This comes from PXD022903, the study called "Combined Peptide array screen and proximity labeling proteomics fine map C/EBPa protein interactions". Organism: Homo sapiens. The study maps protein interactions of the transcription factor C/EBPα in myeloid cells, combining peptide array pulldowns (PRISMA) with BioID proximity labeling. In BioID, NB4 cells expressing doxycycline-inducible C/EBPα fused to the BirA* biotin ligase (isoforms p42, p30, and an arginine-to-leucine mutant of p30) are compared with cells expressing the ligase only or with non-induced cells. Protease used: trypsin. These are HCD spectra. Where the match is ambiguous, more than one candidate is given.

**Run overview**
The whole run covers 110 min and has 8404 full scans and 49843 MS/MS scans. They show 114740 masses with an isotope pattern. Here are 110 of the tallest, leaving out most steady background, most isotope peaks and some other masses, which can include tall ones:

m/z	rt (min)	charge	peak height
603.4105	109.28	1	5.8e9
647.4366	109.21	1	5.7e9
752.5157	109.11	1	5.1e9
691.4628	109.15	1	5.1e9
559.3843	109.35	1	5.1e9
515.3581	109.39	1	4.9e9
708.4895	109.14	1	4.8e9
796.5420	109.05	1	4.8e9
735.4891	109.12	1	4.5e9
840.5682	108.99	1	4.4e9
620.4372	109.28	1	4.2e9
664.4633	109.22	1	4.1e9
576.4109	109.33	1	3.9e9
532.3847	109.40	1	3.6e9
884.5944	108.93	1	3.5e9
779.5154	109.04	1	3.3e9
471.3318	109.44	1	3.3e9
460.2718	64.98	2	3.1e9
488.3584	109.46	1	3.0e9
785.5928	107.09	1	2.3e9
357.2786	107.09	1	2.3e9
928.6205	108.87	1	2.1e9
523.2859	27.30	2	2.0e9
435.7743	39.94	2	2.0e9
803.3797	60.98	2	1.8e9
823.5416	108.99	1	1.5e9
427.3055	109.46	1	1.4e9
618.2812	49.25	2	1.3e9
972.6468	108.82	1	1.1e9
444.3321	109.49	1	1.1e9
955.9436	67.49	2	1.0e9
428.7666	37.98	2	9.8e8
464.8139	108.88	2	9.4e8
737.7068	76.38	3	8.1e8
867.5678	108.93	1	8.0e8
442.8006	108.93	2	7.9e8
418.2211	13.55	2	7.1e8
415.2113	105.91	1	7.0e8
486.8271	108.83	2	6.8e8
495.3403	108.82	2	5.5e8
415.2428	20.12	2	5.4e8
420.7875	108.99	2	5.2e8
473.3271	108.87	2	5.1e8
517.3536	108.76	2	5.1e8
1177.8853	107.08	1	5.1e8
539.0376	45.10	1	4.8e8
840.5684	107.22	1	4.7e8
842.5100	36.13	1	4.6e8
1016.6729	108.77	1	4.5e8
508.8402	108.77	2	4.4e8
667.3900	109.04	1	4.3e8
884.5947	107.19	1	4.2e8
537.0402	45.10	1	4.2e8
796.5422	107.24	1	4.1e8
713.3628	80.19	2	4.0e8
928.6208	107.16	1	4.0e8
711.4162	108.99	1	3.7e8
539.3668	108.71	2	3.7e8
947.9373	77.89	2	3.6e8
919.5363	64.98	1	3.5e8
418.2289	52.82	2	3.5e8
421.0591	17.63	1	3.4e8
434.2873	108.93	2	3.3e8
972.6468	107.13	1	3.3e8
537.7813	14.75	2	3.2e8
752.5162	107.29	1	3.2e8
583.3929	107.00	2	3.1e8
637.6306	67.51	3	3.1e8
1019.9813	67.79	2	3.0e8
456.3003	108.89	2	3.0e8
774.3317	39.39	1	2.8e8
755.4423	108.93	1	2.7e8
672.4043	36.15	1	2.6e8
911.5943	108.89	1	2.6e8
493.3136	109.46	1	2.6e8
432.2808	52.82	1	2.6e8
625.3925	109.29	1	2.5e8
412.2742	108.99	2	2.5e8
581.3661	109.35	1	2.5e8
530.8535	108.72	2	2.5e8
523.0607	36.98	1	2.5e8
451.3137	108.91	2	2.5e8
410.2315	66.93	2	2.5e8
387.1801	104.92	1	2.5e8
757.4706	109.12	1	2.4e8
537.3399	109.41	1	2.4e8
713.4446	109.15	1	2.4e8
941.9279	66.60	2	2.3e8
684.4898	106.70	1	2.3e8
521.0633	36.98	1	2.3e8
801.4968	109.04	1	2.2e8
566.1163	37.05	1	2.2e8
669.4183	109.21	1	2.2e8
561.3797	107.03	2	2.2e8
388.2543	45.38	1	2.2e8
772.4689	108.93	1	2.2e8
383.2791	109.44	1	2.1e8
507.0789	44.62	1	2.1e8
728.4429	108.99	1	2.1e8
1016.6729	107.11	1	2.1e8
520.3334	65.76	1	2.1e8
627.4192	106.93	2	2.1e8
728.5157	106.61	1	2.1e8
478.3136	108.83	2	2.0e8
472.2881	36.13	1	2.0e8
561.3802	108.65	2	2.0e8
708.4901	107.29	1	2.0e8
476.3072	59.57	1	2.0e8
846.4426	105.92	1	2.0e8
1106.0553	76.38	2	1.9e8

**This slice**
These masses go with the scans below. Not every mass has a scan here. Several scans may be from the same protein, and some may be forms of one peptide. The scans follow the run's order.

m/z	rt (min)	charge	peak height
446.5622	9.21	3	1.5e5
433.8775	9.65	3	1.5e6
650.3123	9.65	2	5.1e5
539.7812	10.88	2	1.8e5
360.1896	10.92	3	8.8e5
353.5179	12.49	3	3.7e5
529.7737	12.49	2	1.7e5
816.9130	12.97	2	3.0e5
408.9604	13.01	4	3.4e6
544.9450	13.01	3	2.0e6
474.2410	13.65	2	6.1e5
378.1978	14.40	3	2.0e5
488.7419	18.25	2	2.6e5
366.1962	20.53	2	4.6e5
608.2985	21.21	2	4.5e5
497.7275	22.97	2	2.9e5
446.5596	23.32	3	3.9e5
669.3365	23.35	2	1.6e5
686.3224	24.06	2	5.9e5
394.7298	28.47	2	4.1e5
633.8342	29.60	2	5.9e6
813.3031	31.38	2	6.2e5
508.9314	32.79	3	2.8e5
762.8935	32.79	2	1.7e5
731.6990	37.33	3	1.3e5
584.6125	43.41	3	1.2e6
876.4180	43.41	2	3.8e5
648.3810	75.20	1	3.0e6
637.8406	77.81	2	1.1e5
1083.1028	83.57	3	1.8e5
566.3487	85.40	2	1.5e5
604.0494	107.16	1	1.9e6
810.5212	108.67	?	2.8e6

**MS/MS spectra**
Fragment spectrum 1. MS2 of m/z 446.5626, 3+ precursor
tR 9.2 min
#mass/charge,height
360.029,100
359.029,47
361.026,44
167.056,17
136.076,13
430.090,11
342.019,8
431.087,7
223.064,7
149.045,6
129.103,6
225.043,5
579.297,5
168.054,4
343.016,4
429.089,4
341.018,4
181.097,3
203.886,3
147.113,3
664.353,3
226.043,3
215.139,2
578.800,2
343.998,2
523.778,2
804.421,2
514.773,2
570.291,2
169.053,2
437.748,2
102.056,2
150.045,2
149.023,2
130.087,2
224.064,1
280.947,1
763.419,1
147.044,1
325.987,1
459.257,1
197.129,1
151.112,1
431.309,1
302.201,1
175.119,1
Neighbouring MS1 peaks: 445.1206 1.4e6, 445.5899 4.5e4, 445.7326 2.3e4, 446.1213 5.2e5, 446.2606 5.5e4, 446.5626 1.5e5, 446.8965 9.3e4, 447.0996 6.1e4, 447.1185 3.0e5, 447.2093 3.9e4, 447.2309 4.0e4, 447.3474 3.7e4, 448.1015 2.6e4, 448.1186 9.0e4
Match: YQEIEEDRKK
Posterior probability: 90%
Ion assignments: imm E at 102.056 | y1-H2O at 129.103 | y1-NH3 at 130.087 | imm Y at 136.076 | y1 at 147.113 | y3 at 431.309 | y7(2+) at 459.257 | y8-H2O(2+) at 514.773 | y8(2+) at 523.778 | y9-H2O(2+) at 578.800 | y9-NH3(2+) at 579.297 | y6 at 804.421

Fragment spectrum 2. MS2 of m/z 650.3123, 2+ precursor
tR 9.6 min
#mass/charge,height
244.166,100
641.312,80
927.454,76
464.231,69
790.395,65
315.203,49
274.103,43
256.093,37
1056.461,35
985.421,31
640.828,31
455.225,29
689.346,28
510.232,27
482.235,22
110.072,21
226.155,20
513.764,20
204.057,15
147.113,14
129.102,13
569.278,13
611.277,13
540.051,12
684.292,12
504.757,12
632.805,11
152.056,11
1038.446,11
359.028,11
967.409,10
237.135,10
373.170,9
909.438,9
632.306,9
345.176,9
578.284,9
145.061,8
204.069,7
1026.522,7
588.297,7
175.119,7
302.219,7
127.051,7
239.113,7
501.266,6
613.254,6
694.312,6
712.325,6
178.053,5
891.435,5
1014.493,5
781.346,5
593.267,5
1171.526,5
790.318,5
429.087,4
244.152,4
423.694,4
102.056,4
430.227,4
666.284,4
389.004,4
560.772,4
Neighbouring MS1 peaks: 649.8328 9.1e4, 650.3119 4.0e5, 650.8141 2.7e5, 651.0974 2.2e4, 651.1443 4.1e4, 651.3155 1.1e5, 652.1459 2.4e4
Match: GSEVHTTSADAPK
Posterior probability: 99%
Ion assignments: imm E at 102.056 | imm H at 110.072 | b2-H2O at 127.051 | y1-H2O at 129.102 | b2 at 145.061 | y1 at 147.113 | y2-H2O at 226.155 | int. VH at 237.135 | int. HT at 239.113 | y2 at 244.166 | b3-H2O at 256.093 | b3 at 274.103 | y3 at 315.203 | y7(2+) at 345.176 | b4 at 373.170 | y4 at 430.227 | y9-H2O(2+) at 455.225 | y9(2+) at 464.231 | a5 at 482.235 | y5 at 501.266 | y10-H2O(2+) at 504.757 | b5 at 510.232 | y10(2+) at 513.764 | y11-H2O(2+) at 569.278 | y11(2+) at 578.284 | y6 at 588.297 | b6-H2O at 593.267 | b6 at 611.277 | parent-H2O(2+) at 641.312 | y7 at 689.346 | b7-H2O at 694.312 | b7 at 712.325 | b8-H2O at 781.346 | y8 at 790.395 | y9-H2O at 909.438 | y9 at 927.454 | b10-H2O at 967.409 | b10 at 985.421 | y10 at 1026.522 | b11-H2O at 1038.446 | b11 at 1056.461

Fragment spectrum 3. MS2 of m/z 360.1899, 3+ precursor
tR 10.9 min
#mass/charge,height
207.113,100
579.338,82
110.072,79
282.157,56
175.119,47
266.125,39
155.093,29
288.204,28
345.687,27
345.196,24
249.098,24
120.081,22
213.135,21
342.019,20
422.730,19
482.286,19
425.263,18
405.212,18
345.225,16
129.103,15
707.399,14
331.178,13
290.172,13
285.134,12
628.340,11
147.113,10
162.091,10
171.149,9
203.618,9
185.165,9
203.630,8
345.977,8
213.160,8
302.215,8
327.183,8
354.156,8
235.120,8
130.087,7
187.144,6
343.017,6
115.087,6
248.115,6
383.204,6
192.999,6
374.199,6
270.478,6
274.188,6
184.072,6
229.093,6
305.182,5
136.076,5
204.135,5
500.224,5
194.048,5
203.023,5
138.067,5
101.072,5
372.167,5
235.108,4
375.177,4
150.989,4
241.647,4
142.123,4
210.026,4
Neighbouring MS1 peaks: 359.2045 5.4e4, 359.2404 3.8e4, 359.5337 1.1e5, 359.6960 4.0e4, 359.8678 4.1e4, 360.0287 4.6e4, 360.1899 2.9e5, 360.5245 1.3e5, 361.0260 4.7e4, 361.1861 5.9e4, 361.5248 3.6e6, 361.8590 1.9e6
Match: SFHQPGHLR
Posterior probability: 99%
Ion assignments: imm Q at 101.072 | imm H at 110.072 | imm F at 120.081 | y1 at 175.119 | a2 at 207.113 | y3(2+) at 213.135 | b2 at 235.108 | y4(2+) at 241.647 | int. HQ at 266.125 | y7(3+) at 282.157 | int. FH at 285.134 | y2 at 288.204 | y5(2+) at 290.172 | y8(3+) at 331.178 | y6-NH3(2+) at 345.687 | b3-H2O at 354.156 | b3 at 372.167 | y7(2+) at 422.730 | y3 at 425.263 | y4 at 482.286 | b4 at 500.224 | y5 at 579.338 | y6 at 707.399

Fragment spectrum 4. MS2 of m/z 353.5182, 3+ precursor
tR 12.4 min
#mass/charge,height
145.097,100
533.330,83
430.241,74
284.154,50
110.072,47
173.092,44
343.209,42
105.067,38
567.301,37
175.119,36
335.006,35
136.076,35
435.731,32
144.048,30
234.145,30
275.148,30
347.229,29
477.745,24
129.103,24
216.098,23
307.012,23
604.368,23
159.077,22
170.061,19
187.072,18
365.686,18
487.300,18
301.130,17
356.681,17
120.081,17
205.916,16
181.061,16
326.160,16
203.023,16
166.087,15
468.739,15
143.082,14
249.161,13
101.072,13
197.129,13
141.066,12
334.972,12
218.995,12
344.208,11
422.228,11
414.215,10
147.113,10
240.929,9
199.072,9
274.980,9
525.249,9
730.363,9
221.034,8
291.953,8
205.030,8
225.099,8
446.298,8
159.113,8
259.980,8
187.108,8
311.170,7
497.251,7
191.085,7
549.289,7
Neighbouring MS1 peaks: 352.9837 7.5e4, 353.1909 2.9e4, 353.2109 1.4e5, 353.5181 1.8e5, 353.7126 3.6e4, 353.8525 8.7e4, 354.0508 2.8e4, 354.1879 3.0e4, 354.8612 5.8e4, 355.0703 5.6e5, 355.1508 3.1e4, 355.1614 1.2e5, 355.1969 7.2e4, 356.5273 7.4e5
Match: SQLYHSPAR
Posterior probability: 99%
Ion assignments: imm Q at 101.072 | imm H at 110.072 | imm Y at 136.076 | y1 at 175.119 | b2-NH3 at 199.072 | b2 at 216.098 | y5-H2O(2+) at 275.148 | y5(2+) at 284.154 | b3-H2O at 311.170 | y3 at 343.209 | y6-H2O(2+) at 356.681 | y6(2+) at 365.686 | int. LYH at 414.215 | y7(2+) at 422.228 | y4 at 430.241 | y8-NH3(2+) at 477.745 | y5-H2O at 549.289 | y5 at 567.301 | y6 at 730.363

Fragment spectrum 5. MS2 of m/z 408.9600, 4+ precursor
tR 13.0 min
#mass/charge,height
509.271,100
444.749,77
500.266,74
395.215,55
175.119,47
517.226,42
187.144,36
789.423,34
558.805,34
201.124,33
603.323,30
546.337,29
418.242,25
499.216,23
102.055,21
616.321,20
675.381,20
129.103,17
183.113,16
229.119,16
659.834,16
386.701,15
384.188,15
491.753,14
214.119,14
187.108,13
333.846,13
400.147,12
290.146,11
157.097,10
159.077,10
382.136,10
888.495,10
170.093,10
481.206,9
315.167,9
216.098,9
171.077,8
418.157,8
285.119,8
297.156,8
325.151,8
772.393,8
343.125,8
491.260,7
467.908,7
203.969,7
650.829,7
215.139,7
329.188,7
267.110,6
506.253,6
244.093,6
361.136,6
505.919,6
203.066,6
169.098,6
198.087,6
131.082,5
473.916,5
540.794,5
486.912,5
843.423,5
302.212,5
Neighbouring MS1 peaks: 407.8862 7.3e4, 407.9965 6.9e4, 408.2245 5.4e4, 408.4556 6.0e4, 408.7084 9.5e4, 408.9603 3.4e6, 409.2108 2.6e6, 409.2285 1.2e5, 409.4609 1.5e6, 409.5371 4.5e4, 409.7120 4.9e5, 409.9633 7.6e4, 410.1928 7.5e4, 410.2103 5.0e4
Match: VGGTSDVEVNEKKDR
Posterior probability: 99%
Ion assignments: imm E at 102.055 | a2 at 129.103 | int. GT-CO at 131.082 | b2 at 157.097 | int. GT at 159.077 | y1 at 175.119 | int. GGT-H2O at 198.087 | int. VE-CO at 201.124 | int. SD at 203.066 | b3 at 214.119 | int. GGT at 216.098 | int. VE at 229.119 | int. NE at 244.093 | y2 at 290.146 | b4-H2O at 297.156 | b4 at 315.167 | y5-H2O(2+) at 329.188 | int. GTSD at 361.136 | b5-H2O at 384.188 | y6-NH3(2+) at 386.701 | y6(2+) at 395.215 | y3 at 418.242 | y7(2+) at 444.749 | b14(3+) at 486.912 | b6-H2O at 499.216 | y8-H2O(2+) at 500.266 | y8(2+) at 509.271 | b6 at 517.226 | y4 at 546.337 | y9(2+) at 558.805 | y10(2+) at 616.321 | y11-H2O(2+) at 650.829 | y11(2+) at 659.834 | y5 at 675.381 | y6-NH3 at 772.393 | y6 at 789.423 | y7 at 888.495

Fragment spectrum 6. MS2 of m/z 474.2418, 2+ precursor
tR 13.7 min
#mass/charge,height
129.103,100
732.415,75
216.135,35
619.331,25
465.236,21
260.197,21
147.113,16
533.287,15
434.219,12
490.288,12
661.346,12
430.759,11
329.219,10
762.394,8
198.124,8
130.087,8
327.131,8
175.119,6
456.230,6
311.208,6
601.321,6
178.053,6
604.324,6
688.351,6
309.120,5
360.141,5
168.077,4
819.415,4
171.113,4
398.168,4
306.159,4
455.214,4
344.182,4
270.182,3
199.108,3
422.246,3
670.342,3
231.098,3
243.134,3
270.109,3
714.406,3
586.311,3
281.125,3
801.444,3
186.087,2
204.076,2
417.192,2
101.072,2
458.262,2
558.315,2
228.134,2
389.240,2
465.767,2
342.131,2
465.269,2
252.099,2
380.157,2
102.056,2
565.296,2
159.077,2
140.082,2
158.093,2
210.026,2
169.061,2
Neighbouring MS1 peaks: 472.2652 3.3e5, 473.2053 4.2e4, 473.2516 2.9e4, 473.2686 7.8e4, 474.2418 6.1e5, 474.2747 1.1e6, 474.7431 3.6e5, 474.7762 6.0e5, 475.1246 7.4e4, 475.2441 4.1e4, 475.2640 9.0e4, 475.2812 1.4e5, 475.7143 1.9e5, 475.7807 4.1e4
Match: QGTGAVQMR
Posterior probability: 99%
Ion assignments: a1 at 101.072 | a2 at 158.093 | b2-H2O at 168.077 | b2-NH3 at 169.061 | y1 at 175.119 | b2 at 186.087 | int. GAV at 228.134 | b3-NH3 at 270.109 | y2 at 306.159 | b4-NH3 at 327.131 | b5-NH3 at 398.168 | y3-NH3 at 417.192 | y3 at 434.219 | parent-H2O(2+) at 465.236 | y4 at 533.287 | y5 at 604.324 | y6 at 661.346 | y7 at 762.394 | y8 at 819.415
Apparently also in the isolation window: SKIETEIK, charge 2, m/z 474.27; its peaks: y1 at 147.113 | b2 at 216.135 | y2 at 260.197 | b3 at 329.219 | y3 at 389.240 | b4 at 458.262 | y4 at 490.288 | y5 at 619.331 | b6 at 688.351 | y6 at 732.415

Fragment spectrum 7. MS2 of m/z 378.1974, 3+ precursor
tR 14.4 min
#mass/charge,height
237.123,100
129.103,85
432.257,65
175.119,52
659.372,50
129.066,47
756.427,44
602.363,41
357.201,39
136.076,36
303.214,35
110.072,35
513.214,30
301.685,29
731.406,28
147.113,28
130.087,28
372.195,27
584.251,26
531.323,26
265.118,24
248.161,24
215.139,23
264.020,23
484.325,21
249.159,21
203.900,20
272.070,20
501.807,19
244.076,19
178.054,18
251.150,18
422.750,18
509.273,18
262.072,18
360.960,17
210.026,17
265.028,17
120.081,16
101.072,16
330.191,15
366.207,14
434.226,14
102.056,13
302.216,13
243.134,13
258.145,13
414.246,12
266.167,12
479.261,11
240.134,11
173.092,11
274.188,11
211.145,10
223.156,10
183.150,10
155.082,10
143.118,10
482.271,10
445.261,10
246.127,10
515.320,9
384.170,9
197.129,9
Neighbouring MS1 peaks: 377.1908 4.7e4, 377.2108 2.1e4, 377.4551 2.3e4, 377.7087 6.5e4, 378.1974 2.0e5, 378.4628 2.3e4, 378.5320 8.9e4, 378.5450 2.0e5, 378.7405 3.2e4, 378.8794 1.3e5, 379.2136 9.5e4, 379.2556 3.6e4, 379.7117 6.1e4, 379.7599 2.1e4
Match: QC[+57.0215]IEAVEKR
Posterior probability: 99%
Ion assignments: a1 at 101.072 | imm E at 102.056 | y1 at 175.119 | y4(2+) at 266.167 | b2-NH3 at 272.070 | y5(2+) at 301.685 | y2 at 303.214 | y6-H2O(2+) at 357.201 | y6(2+) at 366.207 | parent-H2O(3+) at 372.195 | b3-H2O at 384.170 | y3-H2O at 414.246 | y7(2+) at 422.750 | y3 at 432.257 | b4-H2O at 513.214 | y4 at 531.323 | b5-H2O at 584.251 | y5 at 602.363 | y6 at 731.406

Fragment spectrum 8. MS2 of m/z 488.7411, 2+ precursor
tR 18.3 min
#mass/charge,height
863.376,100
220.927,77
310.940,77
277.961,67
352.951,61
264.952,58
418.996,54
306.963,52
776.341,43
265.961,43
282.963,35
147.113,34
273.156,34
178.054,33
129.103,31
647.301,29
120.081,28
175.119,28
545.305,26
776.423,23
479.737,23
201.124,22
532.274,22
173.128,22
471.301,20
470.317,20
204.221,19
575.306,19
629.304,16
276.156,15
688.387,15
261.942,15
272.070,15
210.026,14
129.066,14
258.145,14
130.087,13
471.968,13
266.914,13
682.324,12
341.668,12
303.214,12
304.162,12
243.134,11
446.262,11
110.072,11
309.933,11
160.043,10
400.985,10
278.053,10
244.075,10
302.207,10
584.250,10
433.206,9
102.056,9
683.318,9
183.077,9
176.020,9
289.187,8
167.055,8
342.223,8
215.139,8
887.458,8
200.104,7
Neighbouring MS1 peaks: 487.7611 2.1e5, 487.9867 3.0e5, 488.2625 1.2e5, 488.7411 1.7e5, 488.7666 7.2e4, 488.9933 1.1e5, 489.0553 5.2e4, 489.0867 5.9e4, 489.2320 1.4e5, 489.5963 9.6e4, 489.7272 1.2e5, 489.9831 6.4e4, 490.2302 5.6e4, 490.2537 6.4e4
Compared with scan 7, this peptide measures about 156.10 Da lighter. Moved by the same mass: that scan's y2 to 147.113 (y1 here), y3 to 276.156 (y2 here), y5 to 446.262 (y4 here), y6 to 575.306 (y5 here).
Match: QC[+57.0215]IEAVEK
Posterior probability: 90%
Ion assignments: imm E at 102.056 | y1-H2O at 129.103 | y1-NH3 at 130.087 | y1 at 147.113 | y2-H2O at 258.145 | b2-NH3 at 272.070 | y2 at 276.156 | y4 at 446.262 | parent-H2O(2+) at 479.737 | y5 at 575.306 | b5-H2O at 584.250 | b6-H2O at 683.318 | y6 at 688.387

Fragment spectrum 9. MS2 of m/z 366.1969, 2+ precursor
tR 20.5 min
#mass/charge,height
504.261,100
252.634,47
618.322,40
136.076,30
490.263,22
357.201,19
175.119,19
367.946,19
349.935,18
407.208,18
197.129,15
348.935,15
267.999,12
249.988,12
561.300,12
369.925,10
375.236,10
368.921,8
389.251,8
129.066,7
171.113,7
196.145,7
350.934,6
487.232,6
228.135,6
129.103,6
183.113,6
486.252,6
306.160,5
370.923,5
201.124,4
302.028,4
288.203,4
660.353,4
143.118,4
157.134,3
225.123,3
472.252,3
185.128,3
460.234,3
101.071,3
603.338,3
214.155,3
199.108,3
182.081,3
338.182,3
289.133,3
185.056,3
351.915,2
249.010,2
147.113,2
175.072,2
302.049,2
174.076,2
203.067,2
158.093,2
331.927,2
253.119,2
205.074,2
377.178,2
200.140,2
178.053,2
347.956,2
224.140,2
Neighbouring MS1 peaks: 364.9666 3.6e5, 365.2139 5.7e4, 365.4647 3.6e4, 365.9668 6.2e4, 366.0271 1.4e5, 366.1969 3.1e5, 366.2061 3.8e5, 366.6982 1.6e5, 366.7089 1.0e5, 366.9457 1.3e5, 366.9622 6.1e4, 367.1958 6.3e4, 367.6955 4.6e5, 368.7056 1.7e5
Match: AGVPTMR
Posterior probability: 99%
Ion assignments: a2 at 101.071 | b2 at 129.066 | y1-NH3 at 158.093 | y1 at 175.119 | a3 at 200.140 | b3 at 228.135 | y4(2+) at 252.634 | y2-NH3 at 289.133 | y2 at 306.160 | y3 at 407.208 | y4-H2O at 486.252 | y4-NH3 at 487.232 | y4 at 504.261 | y6 at 660.353

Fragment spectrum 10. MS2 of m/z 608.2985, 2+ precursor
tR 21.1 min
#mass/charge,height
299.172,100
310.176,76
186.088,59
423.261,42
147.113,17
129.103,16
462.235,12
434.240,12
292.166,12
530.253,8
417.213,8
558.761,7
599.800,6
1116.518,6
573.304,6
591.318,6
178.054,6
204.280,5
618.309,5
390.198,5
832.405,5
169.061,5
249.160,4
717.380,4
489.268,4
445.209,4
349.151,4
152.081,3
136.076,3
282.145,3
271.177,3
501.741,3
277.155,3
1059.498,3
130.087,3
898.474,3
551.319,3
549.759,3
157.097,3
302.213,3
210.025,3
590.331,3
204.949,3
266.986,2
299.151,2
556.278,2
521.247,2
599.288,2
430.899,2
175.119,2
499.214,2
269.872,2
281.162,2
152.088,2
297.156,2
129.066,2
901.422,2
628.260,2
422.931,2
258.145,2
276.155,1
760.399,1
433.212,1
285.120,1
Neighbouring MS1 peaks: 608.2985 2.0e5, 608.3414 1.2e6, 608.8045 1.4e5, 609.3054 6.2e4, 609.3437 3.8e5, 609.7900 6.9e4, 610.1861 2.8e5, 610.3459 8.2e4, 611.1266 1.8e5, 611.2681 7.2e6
Match: VGGTS[-18.0106]DVEVNEK
Posterior probability: 65%
Could also be: VGGT[-18.0106]SDVEVNEK (25%)
The fragments leave the site open.
Ion assignments (top candidate): a2 at 129.103 | y1-NH3 at 130.087 | y1 at 147.113 | b2 at 157.097 | y2-H2O at 258.145 | y2 at 276.155 | b4-H2O at 297.156 | y3 at 390.198 | y4 at 489.268 | b6 at 499.214 | y9(2+) at 501.741 | y10-H2O(2+) at 521.247 | y10(2+) at 530.253 | y11-H2O(2+) at 549.759 | y11(2+) at 558.761 | parent-H2O(2+) at 599.288 | y5 at 618.309 | y6 at 717.380 | y7 at 832.405 | y8 at 901.422 | y10 at 1059.498 | y11 at 1116.518

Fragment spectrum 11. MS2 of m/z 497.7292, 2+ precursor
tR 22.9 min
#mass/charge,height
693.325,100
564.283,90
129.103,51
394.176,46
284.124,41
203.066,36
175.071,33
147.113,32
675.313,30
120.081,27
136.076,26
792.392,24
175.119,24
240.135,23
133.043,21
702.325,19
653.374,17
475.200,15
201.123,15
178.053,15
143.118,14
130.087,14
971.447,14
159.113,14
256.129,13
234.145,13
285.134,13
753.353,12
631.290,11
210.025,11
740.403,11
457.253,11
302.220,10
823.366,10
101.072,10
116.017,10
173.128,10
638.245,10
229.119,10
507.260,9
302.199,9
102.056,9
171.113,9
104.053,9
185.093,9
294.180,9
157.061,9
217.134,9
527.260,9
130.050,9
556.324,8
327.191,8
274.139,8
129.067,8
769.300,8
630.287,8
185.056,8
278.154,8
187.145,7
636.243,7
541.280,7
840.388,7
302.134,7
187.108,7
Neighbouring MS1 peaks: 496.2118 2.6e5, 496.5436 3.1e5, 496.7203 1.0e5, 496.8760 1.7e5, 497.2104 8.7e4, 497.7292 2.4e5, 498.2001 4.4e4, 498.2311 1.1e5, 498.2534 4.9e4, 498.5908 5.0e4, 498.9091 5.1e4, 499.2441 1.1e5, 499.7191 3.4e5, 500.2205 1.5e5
Match: DSVEGIC[+57.0215]SK
Posterior probability: 99%
Ion assignments: imm E at 102.056 | y1-H2O at 129.103 | y1-NH3 at 130.087 | imm C(cam) at 133.043 | int. GI-CO at 143.118 | y1 at 147.113 | int. SV-CO at 159.113 | int. GI at 171.113 | a2 at 175.071 | b2-H2O at 185.056 | int. SV at 187.108 | int. VE-CO at 201.123 | b2 at 203.066 | int. VE at 229.119 | y2 at 234.145 | a3 at 274.139 | b3-H2O at 284.124 | b3 at 302.134 | y3 at 394.176 | y4 at 507.260 | y5 at 564.283 | y6-H2O at 675.313 | y6 at 693.325 | y7 at 792.392

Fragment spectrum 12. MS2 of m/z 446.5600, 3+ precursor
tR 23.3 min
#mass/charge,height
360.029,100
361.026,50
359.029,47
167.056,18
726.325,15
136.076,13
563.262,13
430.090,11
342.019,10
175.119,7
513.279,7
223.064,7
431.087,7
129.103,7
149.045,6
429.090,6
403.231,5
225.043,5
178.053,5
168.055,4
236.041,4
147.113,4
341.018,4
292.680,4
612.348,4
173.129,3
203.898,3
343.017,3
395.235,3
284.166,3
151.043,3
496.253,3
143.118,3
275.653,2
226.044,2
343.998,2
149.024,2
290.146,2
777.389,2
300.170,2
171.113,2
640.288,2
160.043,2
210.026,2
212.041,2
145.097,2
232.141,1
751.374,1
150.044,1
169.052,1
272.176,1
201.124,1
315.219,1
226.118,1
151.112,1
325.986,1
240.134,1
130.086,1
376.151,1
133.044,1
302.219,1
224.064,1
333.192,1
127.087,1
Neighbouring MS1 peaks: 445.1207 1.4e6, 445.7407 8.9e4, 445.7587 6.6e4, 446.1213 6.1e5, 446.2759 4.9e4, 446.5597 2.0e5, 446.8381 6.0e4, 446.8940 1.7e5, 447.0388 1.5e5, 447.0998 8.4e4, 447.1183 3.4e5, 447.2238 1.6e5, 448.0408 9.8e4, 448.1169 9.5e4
Match: VKGNNVYC[+57.0215]LDR
Posterior probability: 99%
Ion assignments: imm C(cam) at 133.044 | imm Y at 136.076 | y1 at 175.119 | y2 at 290.146 | y3 at 403.231 | b5-NH3 at 496.253 | b5 at 513.279 | y4 at 563.262 | b6 at 612.348 | y5 at 726.325

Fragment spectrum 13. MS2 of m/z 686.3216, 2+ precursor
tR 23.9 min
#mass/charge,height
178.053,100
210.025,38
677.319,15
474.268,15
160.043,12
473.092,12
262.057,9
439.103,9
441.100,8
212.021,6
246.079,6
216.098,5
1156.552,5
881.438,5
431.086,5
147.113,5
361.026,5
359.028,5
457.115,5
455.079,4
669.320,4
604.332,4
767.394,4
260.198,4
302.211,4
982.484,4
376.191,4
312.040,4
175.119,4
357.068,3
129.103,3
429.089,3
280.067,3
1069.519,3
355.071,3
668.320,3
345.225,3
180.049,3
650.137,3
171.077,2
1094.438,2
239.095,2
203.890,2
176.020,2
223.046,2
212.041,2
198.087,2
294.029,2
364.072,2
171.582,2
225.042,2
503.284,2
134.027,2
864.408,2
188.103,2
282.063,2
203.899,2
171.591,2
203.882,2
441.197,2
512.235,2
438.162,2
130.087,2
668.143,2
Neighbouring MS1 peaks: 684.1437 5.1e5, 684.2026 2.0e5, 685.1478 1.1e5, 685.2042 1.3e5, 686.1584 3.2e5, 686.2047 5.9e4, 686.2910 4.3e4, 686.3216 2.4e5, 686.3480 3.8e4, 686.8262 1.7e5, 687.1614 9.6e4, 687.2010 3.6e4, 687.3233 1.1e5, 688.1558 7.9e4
Match: QSSSTNYTNELK
Posterior probability: 99%
Ion assignments: y1-H2O at 129.103 | y1-NH3 at 130.087 | y1 at 147.113 | a2 at 188.103 | b2-H2O at 198.087 | b2 at 216.098 | y2 at 260.198 | y4 at 503.284 | y5 at 604.332 | parent-H2O(2+) at 677.319 | y6 at 767.394 | y7-NH3 at 864.408 | y7 at 881.438 | y8 at 982.484 | y9 at 1069.519 | b10-H2O at 1094.438 | y10 at 1156.552

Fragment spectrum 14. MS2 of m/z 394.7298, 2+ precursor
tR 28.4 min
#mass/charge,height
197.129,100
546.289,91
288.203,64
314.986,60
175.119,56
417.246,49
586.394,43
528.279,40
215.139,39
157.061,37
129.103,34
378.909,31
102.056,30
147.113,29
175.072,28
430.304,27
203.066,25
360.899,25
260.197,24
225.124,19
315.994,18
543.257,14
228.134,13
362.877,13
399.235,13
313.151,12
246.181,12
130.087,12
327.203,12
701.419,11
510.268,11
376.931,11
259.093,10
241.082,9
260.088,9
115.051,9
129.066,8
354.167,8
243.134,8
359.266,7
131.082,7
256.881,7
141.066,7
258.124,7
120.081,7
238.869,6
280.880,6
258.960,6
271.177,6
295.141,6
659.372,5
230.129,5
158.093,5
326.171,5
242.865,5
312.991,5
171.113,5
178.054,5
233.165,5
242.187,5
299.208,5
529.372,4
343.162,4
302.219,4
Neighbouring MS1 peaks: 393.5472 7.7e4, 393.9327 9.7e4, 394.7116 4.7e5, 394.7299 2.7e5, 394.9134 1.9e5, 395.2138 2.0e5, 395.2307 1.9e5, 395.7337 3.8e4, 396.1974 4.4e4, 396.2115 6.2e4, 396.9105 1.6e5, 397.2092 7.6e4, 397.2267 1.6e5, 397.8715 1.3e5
Match: SDGVAVLK
Posterior probability: 99%
Ion assignments: y1-H2O at 129.103 | y1-NH3 at 130.087 | y1 at 147.113 | a2 at 175.072 | b2 at 203.066 | y2-H2O at 242.187 | b3 at 260.088 | y2 at 260.197 | y3 at 359.266 | y4 at 430.304 | y5 at 529.372 | y6 at 586.394 | y7 at 701.419

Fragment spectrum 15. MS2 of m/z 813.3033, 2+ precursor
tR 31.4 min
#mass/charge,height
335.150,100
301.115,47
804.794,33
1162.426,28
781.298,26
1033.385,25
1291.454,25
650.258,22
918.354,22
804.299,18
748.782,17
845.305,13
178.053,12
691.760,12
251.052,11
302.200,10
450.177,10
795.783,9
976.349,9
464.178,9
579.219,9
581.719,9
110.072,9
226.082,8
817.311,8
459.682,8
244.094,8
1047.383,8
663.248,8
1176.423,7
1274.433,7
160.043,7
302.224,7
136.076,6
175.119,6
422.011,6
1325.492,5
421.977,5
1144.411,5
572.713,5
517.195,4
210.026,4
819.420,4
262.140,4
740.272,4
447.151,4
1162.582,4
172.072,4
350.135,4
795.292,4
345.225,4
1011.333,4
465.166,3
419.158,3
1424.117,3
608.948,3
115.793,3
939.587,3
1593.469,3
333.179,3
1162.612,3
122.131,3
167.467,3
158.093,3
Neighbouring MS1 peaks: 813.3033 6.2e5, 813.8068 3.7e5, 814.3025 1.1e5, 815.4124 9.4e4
Match: [+42.0106]-SNGYEDHMAEDC[+57.0215]R
Posterior probability: 99%
Ion assignments: imm H at 110.072 | imm Y at 136.076 | y1-NH3 at 158.093 | int. NG at 172.072 | y1 at 175.119 | b2-H2O at 226.082 | b2 at 244.094 | b3 at 301.115 | y2 at 335.150 | int. GYE at 350.135 | b4-NH3 at 447.151 | y3 at 450.177 | y7(2+) at 459.682 | b4 at 464.178 | int. GYED at 465.166 | y8(2+) at 517.195 | y9-H2O(2+) at 572.713 | y4 at 579.219 | y9(2+) at 581.719 | y5 at 650.258 | y10(2+) at 663.248 | y11(2+) at 691.760 | y12-NH3(2+) at 740.272 | y12(2+) at 748.782 | y6 at 781.298 | parent-H2O(2+) at 804.299 | parent-NH3(2+) at 804.794 | a7 at 817.311 | b7 at 845.305 | y7 at 918.354 | b8 at 976.349 | y8 at 1033.385 | b9 at 1047.383 | y9-H2O at 1144.411 | y9 at 1162.426 | b10 at 1176.423 | b11-NH3 at 1274.433 | b11 at 1291.454 | y10 at 1325.492

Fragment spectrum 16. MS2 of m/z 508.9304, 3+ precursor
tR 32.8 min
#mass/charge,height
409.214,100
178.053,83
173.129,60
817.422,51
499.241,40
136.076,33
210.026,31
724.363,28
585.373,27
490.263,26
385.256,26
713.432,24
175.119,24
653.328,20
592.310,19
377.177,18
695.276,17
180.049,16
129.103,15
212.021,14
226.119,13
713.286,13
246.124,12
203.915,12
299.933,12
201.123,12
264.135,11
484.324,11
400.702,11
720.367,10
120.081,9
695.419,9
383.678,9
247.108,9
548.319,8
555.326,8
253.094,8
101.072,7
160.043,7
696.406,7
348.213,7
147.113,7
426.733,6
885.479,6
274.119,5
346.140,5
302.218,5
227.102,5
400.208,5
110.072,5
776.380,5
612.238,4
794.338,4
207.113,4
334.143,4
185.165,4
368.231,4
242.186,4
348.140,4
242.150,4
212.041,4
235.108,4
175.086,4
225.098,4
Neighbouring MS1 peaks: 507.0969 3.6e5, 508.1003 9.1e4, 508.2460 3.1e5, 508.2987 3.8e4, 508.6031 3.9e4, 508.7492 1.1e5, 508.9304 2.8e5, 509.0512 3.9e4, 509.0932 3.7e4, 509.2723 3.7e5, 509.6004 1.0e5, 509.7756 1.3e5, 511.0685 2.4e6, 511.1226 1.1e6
Match: DHSNTGTVQTVPLR
Posterior probability: 99%
Ion assignments: imm Q at 101.072 | imm H at 110.072 | y1 at 175.119 | a2 at 225.098 | b2 at 253.094 | b7-H2O(2+) at 348.140 | y6-H2O(2+) at 348.213 | y3-NH3 at 368.231 | y3 at 385.256 | y4 at 484.324 | y5 at 585.373 | b6 at 612.238 | b7-H2O at 695.276 | y6-H2O at 695.419 | y6-NH3 at 696.406 | b7 at 713.286 | y6 at 713.432 | b8-H2O at 794.338
Apparently also in the isolation window: QYAYLSDR, charge 2, m/z 508.25; its peaks: y3 at 377.177 | y4 at 490.263 | y5 at 653.328 | y6 at 724.363

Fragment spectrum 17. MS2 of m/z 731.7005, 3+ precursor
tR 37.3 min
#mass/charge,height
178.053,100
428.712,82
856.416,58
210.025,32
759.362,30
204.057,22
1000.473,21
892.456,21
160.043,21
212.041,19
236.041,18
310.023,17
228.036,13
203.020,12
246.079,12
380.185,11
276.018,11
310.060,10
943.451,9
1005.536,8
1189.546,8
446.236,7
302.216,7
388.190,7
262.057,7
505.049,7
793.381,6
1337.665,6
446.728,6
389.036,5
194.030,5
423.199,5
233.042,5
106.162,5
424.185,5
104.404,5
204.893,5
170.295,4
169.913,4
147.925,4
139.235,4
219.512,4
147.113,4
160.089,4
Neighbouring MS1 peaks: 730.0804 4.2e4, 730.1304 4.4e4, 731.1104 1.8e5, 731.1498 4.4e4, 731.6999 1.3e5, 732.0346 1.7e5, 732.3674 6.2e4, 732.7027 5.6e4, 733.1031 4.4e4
Match: TPSHPTATVLSTGSPPSESPSR
Posterior probability: 90%
Ion assignments: y7(2+) at 380.185 | b8-H2O(2+) at 388.190 | b4 at 423.199 | y8(2+) at 428.712 | y4 at 446.236 | b9(2+) at 446.728 | y7 at 759.362 | b8 at 793.381 | y8 at 856.416 | b9 at 892.456 | y9 at 943.451 | y10 at 1000.473 | b10 at 1005.536 | b14 at 1337.665

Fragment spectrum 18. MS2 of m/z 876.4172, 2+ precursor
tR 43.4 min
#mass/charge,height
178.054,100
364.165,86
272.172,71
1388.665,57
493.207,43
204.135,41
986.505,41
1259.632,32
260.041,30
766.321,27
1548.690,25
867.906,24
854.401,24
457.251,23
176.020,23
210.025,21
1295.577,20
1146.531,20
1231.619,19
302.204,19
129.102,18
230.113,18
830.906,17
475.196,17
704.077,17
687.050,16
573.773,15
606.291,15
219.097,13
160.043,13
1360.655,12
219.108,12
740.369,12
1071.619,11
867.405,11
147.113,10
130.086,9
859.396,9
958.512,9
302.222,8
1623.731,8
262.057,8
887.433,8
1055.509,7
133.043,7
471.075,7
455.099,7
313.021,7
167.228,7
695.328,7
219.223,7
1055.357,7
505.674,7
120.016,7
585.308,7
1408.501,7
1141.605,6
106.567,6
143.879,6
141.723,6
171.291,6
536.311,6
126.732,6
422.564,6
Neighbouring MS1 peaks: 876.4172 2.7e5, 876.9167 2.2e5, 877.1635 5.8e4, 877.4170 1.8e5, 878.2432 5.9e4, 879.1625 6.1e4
Match: TQARPGEFVC[+57.0215]IEC[+57.0215]GK
Posterior probability: 99%
Ion assignments: y1-H2O at 129.102 | y1-NH3 at 130.086 | imm C(cam) at 133.043 | y1 at 147.113 | y2 at 204.135 | b2 at 230.113 | y3 at 364.165 | b4 at 457.251 | y4-H2O at 475.196 | y4 at 493.207 | b10(2+) at 573.773 | y5 at 606.291 | b7 at 740.369 | y6 at 766.321 | parent-H2O(2+) at 867.405 | parent-NH3(2+) at 867.906 | b8 at 887.433 | a9 at 958.512 | b9 at 986.505 | b10 at 1146.531 | y11 at 1295.577 | b12 at 1388.665 | b13 at 1548.690

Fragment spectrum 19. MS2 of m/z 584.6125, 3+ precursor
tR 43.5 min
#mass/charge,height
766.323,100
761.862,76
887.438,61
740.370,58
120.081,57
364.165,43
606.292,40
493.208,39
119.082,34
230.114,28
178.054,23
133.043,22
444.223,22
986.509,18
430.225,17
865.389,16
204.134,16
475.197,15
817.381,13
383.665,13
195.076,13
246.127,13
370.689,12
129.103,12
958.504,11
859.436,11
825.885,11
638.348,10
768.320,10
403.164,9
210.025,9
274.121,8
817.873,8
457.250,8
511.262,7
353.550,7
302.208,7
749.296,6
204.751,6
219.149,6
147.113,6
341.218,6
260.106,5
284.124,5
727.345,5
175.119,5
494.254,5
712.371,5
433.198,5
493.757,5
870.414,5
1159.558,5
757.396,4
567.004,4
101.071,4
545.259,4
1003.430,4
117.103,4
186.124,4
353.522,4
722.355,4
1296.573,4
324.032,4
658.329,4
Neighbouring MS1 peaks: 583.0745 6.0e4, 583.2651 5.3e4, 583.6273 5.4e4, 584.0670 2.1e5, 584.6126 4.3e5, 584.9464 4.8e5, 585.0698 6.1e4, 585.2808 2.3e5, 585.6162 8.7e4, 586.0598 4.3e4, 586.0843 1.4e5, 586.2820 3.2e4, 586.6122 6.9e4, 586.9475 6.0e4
The same neutral mass as scan 18, at another charge and at about the same time. Recurring here: that scan's b8, b9, y1, y2, y3, y4, y5 and y6.
Match: TQARPGEFVC[+57.0215]IEC[+57.0215]GK
Posterior probability: 99%
Ion assignments: imm Q at 101.071 | imm F at 120.081 | y1-H2O at 129.103 | imm C(cam) at 133.043 | y1 at 147.113 | y2-H2O at 186.124 | y2 at 204.134 | b2 at 230.114 | int. C[+57.0215]I-CO at 246.127 | int. VC[+57.0215] at 260.106 | int. C[+57.0215]I at 274.121 | b3-NH3 at 284.124 | y3 at 364.165 | b7(2+) at 370.689 | y6(2+) at 383.665 | int. C[+57.0215]IE at 403.164 | y7(2+) at 433.198 | b8(2+) at 444.223 | b4 at 457.250 | y4-H2O at 475.197 | y4 at 493.208 | b9(2+) at 493.757 | b9(2+) isotope at 494.254 | y5 at 606.292 | a7 at 712.371 | b7-H2O at 722.355 | b7 at 740.370 | y6-NH3 at 749.296 | y13(2+) at 761.862 | y6 at 766.323 | y14-NH3(2+) at 817.381 | y14(2+) at 825.885 | y7 at 865.389 | b8-NH3 at 870.414 | b8 at 887.438 | b9 at 986.509

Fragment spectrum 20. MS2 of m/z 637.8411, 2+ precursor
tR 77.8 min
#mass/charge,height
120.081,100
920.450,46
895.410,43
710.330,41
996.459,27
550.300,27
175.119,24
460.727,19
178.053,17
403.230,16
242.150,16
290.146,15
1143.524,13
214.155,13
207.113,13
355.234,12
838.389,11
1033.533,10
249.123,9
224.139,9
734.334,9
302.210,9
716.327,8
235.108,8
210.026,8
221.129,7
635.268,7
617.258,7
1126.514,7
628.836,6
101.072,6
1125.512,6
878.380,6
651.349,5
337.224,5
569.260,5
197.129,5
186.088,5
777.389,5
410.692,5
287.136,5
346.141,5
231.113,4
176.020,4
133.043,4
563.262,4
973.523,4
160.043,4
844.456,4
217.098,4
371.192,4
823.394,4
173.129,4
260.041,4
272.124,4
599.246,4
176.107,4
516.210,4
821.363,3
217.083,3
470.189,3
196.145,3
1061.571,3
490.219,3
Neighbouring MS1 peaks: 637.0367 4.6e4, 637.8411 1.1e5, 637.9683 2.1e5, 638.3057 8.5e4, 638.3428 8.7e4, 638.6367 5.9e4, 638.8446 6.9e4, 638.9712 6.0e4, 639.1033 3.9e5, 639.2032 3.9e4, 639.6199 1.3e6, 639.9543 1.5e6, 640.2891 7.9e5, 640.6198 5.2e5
Match: QLLPGDEFSLR
Posterior probability: 99%
Ion assignments: a1 at 101.072 | imm F at 120.081 | y1 at 175.119 | a2 at 214.155 | b2-H2O at 224.139 | b2 at 242.150 | b3-H2O at 337.224 | b3 at 355.234 | y8(2+) at 460.727 | parent-H2O(2+) at 628.836 | y5 at 651.349 | y7 at 823.394 | y8 at 920.450 | y9 at 1033.533

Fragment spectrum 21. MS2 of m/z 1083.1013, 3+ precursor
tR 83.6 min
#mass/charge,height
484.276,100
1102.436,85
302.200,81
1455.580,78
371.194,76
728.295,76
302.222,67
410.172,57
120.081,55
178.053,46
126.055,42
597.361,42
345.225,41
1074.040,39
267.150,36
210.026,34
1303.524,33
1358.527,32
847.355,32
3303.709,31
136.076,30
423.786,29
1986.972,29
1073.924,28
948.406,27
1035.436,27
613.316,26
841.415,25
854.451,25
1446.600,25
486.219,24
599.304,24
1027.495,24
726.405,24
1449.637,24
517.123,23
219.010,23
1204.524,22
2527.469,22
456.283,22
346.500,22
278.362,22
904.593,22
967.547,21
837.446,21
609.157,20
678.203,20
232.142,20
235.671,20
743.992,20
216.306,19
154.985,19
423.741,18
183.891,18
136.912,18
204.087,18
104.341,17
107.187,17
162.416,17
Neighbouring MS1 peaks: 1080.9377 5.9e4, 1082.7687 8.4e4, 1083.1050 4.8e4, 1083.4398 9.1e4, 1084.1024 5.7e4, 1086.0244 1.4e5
Match: FFDMTQ[+0.9840]C[+57.0215]IGPNGYMEPYC[+57.0215]STAC[+57.0215]MNSHK
Posterior probability: 50%
Could also be: FFDMTQC[+57.0215]IGPNGYMEPYC[+57.0215]STAC[+57.0215]MNSHK at M+1 (40%)
Deamidation and a 13C precursor both add about 1 Da.
Ion assignments (top candidate): imm F at 120.081 | imm Y at 136.076 | a2 at 267.150 | b3 at 410.172 | y12(2+) at 728.295 | y7 at 847.355 | y8 at 948.406 | y9 at 1035.436 | y18(2+) at 1073.924 | y19(2+) at 1102.436 | y22(2+) at 1303.524 | y11 at 1358.527 | y12 at 1455.580

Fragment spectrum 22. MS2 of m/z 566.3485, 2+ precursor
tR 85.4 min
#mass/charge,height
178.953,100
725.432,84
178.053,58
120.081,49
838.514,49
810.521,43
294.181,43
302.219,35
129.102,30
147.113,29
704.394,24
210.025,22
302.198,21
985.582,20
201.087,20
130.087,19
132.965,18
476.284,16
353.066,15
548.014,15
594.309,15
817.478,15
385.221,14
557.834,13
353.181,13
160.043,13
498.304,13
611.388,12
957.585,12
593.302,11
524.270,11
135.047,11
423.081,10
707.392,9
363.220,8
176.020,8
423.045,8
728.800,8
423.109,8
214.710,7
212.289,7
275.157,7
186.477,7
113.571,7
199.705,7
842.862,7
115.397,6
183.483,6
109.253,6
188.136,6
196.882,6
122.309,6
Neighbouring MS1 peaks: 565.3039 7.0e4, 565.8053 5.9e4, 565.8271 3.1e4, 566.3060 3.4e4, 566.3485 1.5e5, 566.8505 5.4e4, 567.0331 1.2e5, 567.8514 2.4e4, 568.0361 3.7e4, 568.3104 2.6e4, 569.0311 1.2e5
Match: RLDILNIFK
Posterior probability: 99%
Ion assignments: imm F at 120.081 | y1-H2O at 129.102 | y1-NH3 at 130.087 | y1 at 147.113 | y2 at 294.181 | b6(2+) at 363.220 | b3 at 385.221 | b4 at 498.304 | parent-NH3(2+) at 557.834 | b5 at 611.388 | b6 at 725.432 | a7 at 810.521 | b7 at 838.514 | y8-H2O at 957.585 | b8 at 985.582

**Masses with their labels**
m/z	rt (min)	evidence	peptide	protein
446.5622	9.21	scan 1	YQEIEEDRKK	CCDC9
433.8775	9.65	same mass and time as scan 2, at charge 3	GSEVHTTSADAPK	ZNF516
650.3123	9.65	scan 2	GSEVHTTSADAPK	ZNF516
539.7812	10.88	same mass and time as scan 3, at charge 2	SFHQPGHLR	ZNF516
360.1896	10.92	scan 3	SFHQPGHLR	ZNF516
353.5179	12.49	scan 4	SQLYHSPAR	ELAVL1
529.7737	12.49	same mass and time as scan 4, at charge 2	SQLYHSPAR	ELAVL1
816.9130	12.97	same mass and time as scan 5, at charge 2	VGGTSDVEVNEKKDR	HSPD1
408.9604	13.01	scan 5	VGGTSDVEVNEKKDR	HSPD1
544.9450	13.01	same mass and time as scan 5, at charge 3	VGGTSDVEVNEKKDR	HSPD1
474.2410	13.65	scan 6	QGTGAVQMR	ARHGAP15
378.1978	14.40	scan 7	QC[+57.0215]IEAVEKR	ARHGAP15
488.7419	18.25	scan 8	QC[+57.0215]IEAVEK	ARHGAP15
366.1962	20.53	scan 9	AGVPTMR	SURF4
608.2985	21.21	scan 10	VGGTS[-18.0106]DVEVNEK (site uncertain)	HSPD1
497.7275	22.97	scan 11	DSVEGIC[+57.0215]SK	PCIF1
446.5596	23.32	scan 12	VKGNNVYC[+57.0215]LDR	COPA
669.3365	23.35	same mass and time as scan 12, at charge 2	VKGNNVYC[+57.0215]LDR	COPA
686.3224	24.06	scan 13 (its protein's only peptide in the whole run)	QSSSTNYTNELK	LIMA1 (rests on one peptide)
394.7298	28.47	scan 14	SDGVAVLK	HSPD1
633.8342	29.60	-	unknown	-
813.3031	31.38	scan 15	[+42.0106]-SNGYEDHMAEDC[+57.0215]R	ELAVL1
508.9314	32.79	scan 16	DHSNTGTVQTVPLR	ZNF516
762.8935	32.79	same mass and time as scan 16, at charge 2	DHSNTGTVQTVPLR	ZNF516
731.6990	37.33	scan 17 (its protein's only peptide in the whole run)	TPSHPTATVLSTGSPPSESPSR	PER3 (rests on one peptide)
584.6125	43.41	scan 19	TQARPGEFVC[+57.0215]IEC[+57.0215]GK	ZNF516
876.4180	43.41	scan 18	TQARPGEFVC[+57.0215]IEC[+57.0215]GK	ZNF516
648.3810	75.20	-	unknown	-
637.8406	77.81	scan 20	QLLPGDEFSLR	ISL2
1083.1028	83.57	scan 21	FFDMTQ[+0.9840]C[+57.0215]IGPNGYMEPYC[+57.0215]STAC[+57.0215]MNSHK (uncertain)	ZMYM2
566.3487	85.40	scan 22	RLDILNIFK	ZNF516
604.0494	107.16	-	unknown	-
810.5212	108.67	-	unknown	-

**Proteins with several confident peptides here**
- Scans 2, 3, 16, 18, 19 and 22: 5 peptides of Zinc finger protein 516 (ZNF516, Q92618). These scans cover residues 1054-1062, 1091-1114, 1131-1143 and 1147-1160 of its 1163 residues.
- Scans 4 and 15: 2 peptides of ELAV-like protein 1 (ELAVL1, Q15717). These scans cover residues 2-14 and 197-205 of its 326 residues.
- Scans 5, 10 and 14: 3 peptides of 60 kDa heat shock protein, mitochondrial (HSPD1, P10809). These scans cover residues 398-420 of its 573 residues.
- Scans 6, 7 and 8: 3 peptides of Rho GTPase-activating protein 15 (ARHGAP15, Q53QZ3). These scans cover residues 19-27 and 300-308 of its 475 residues.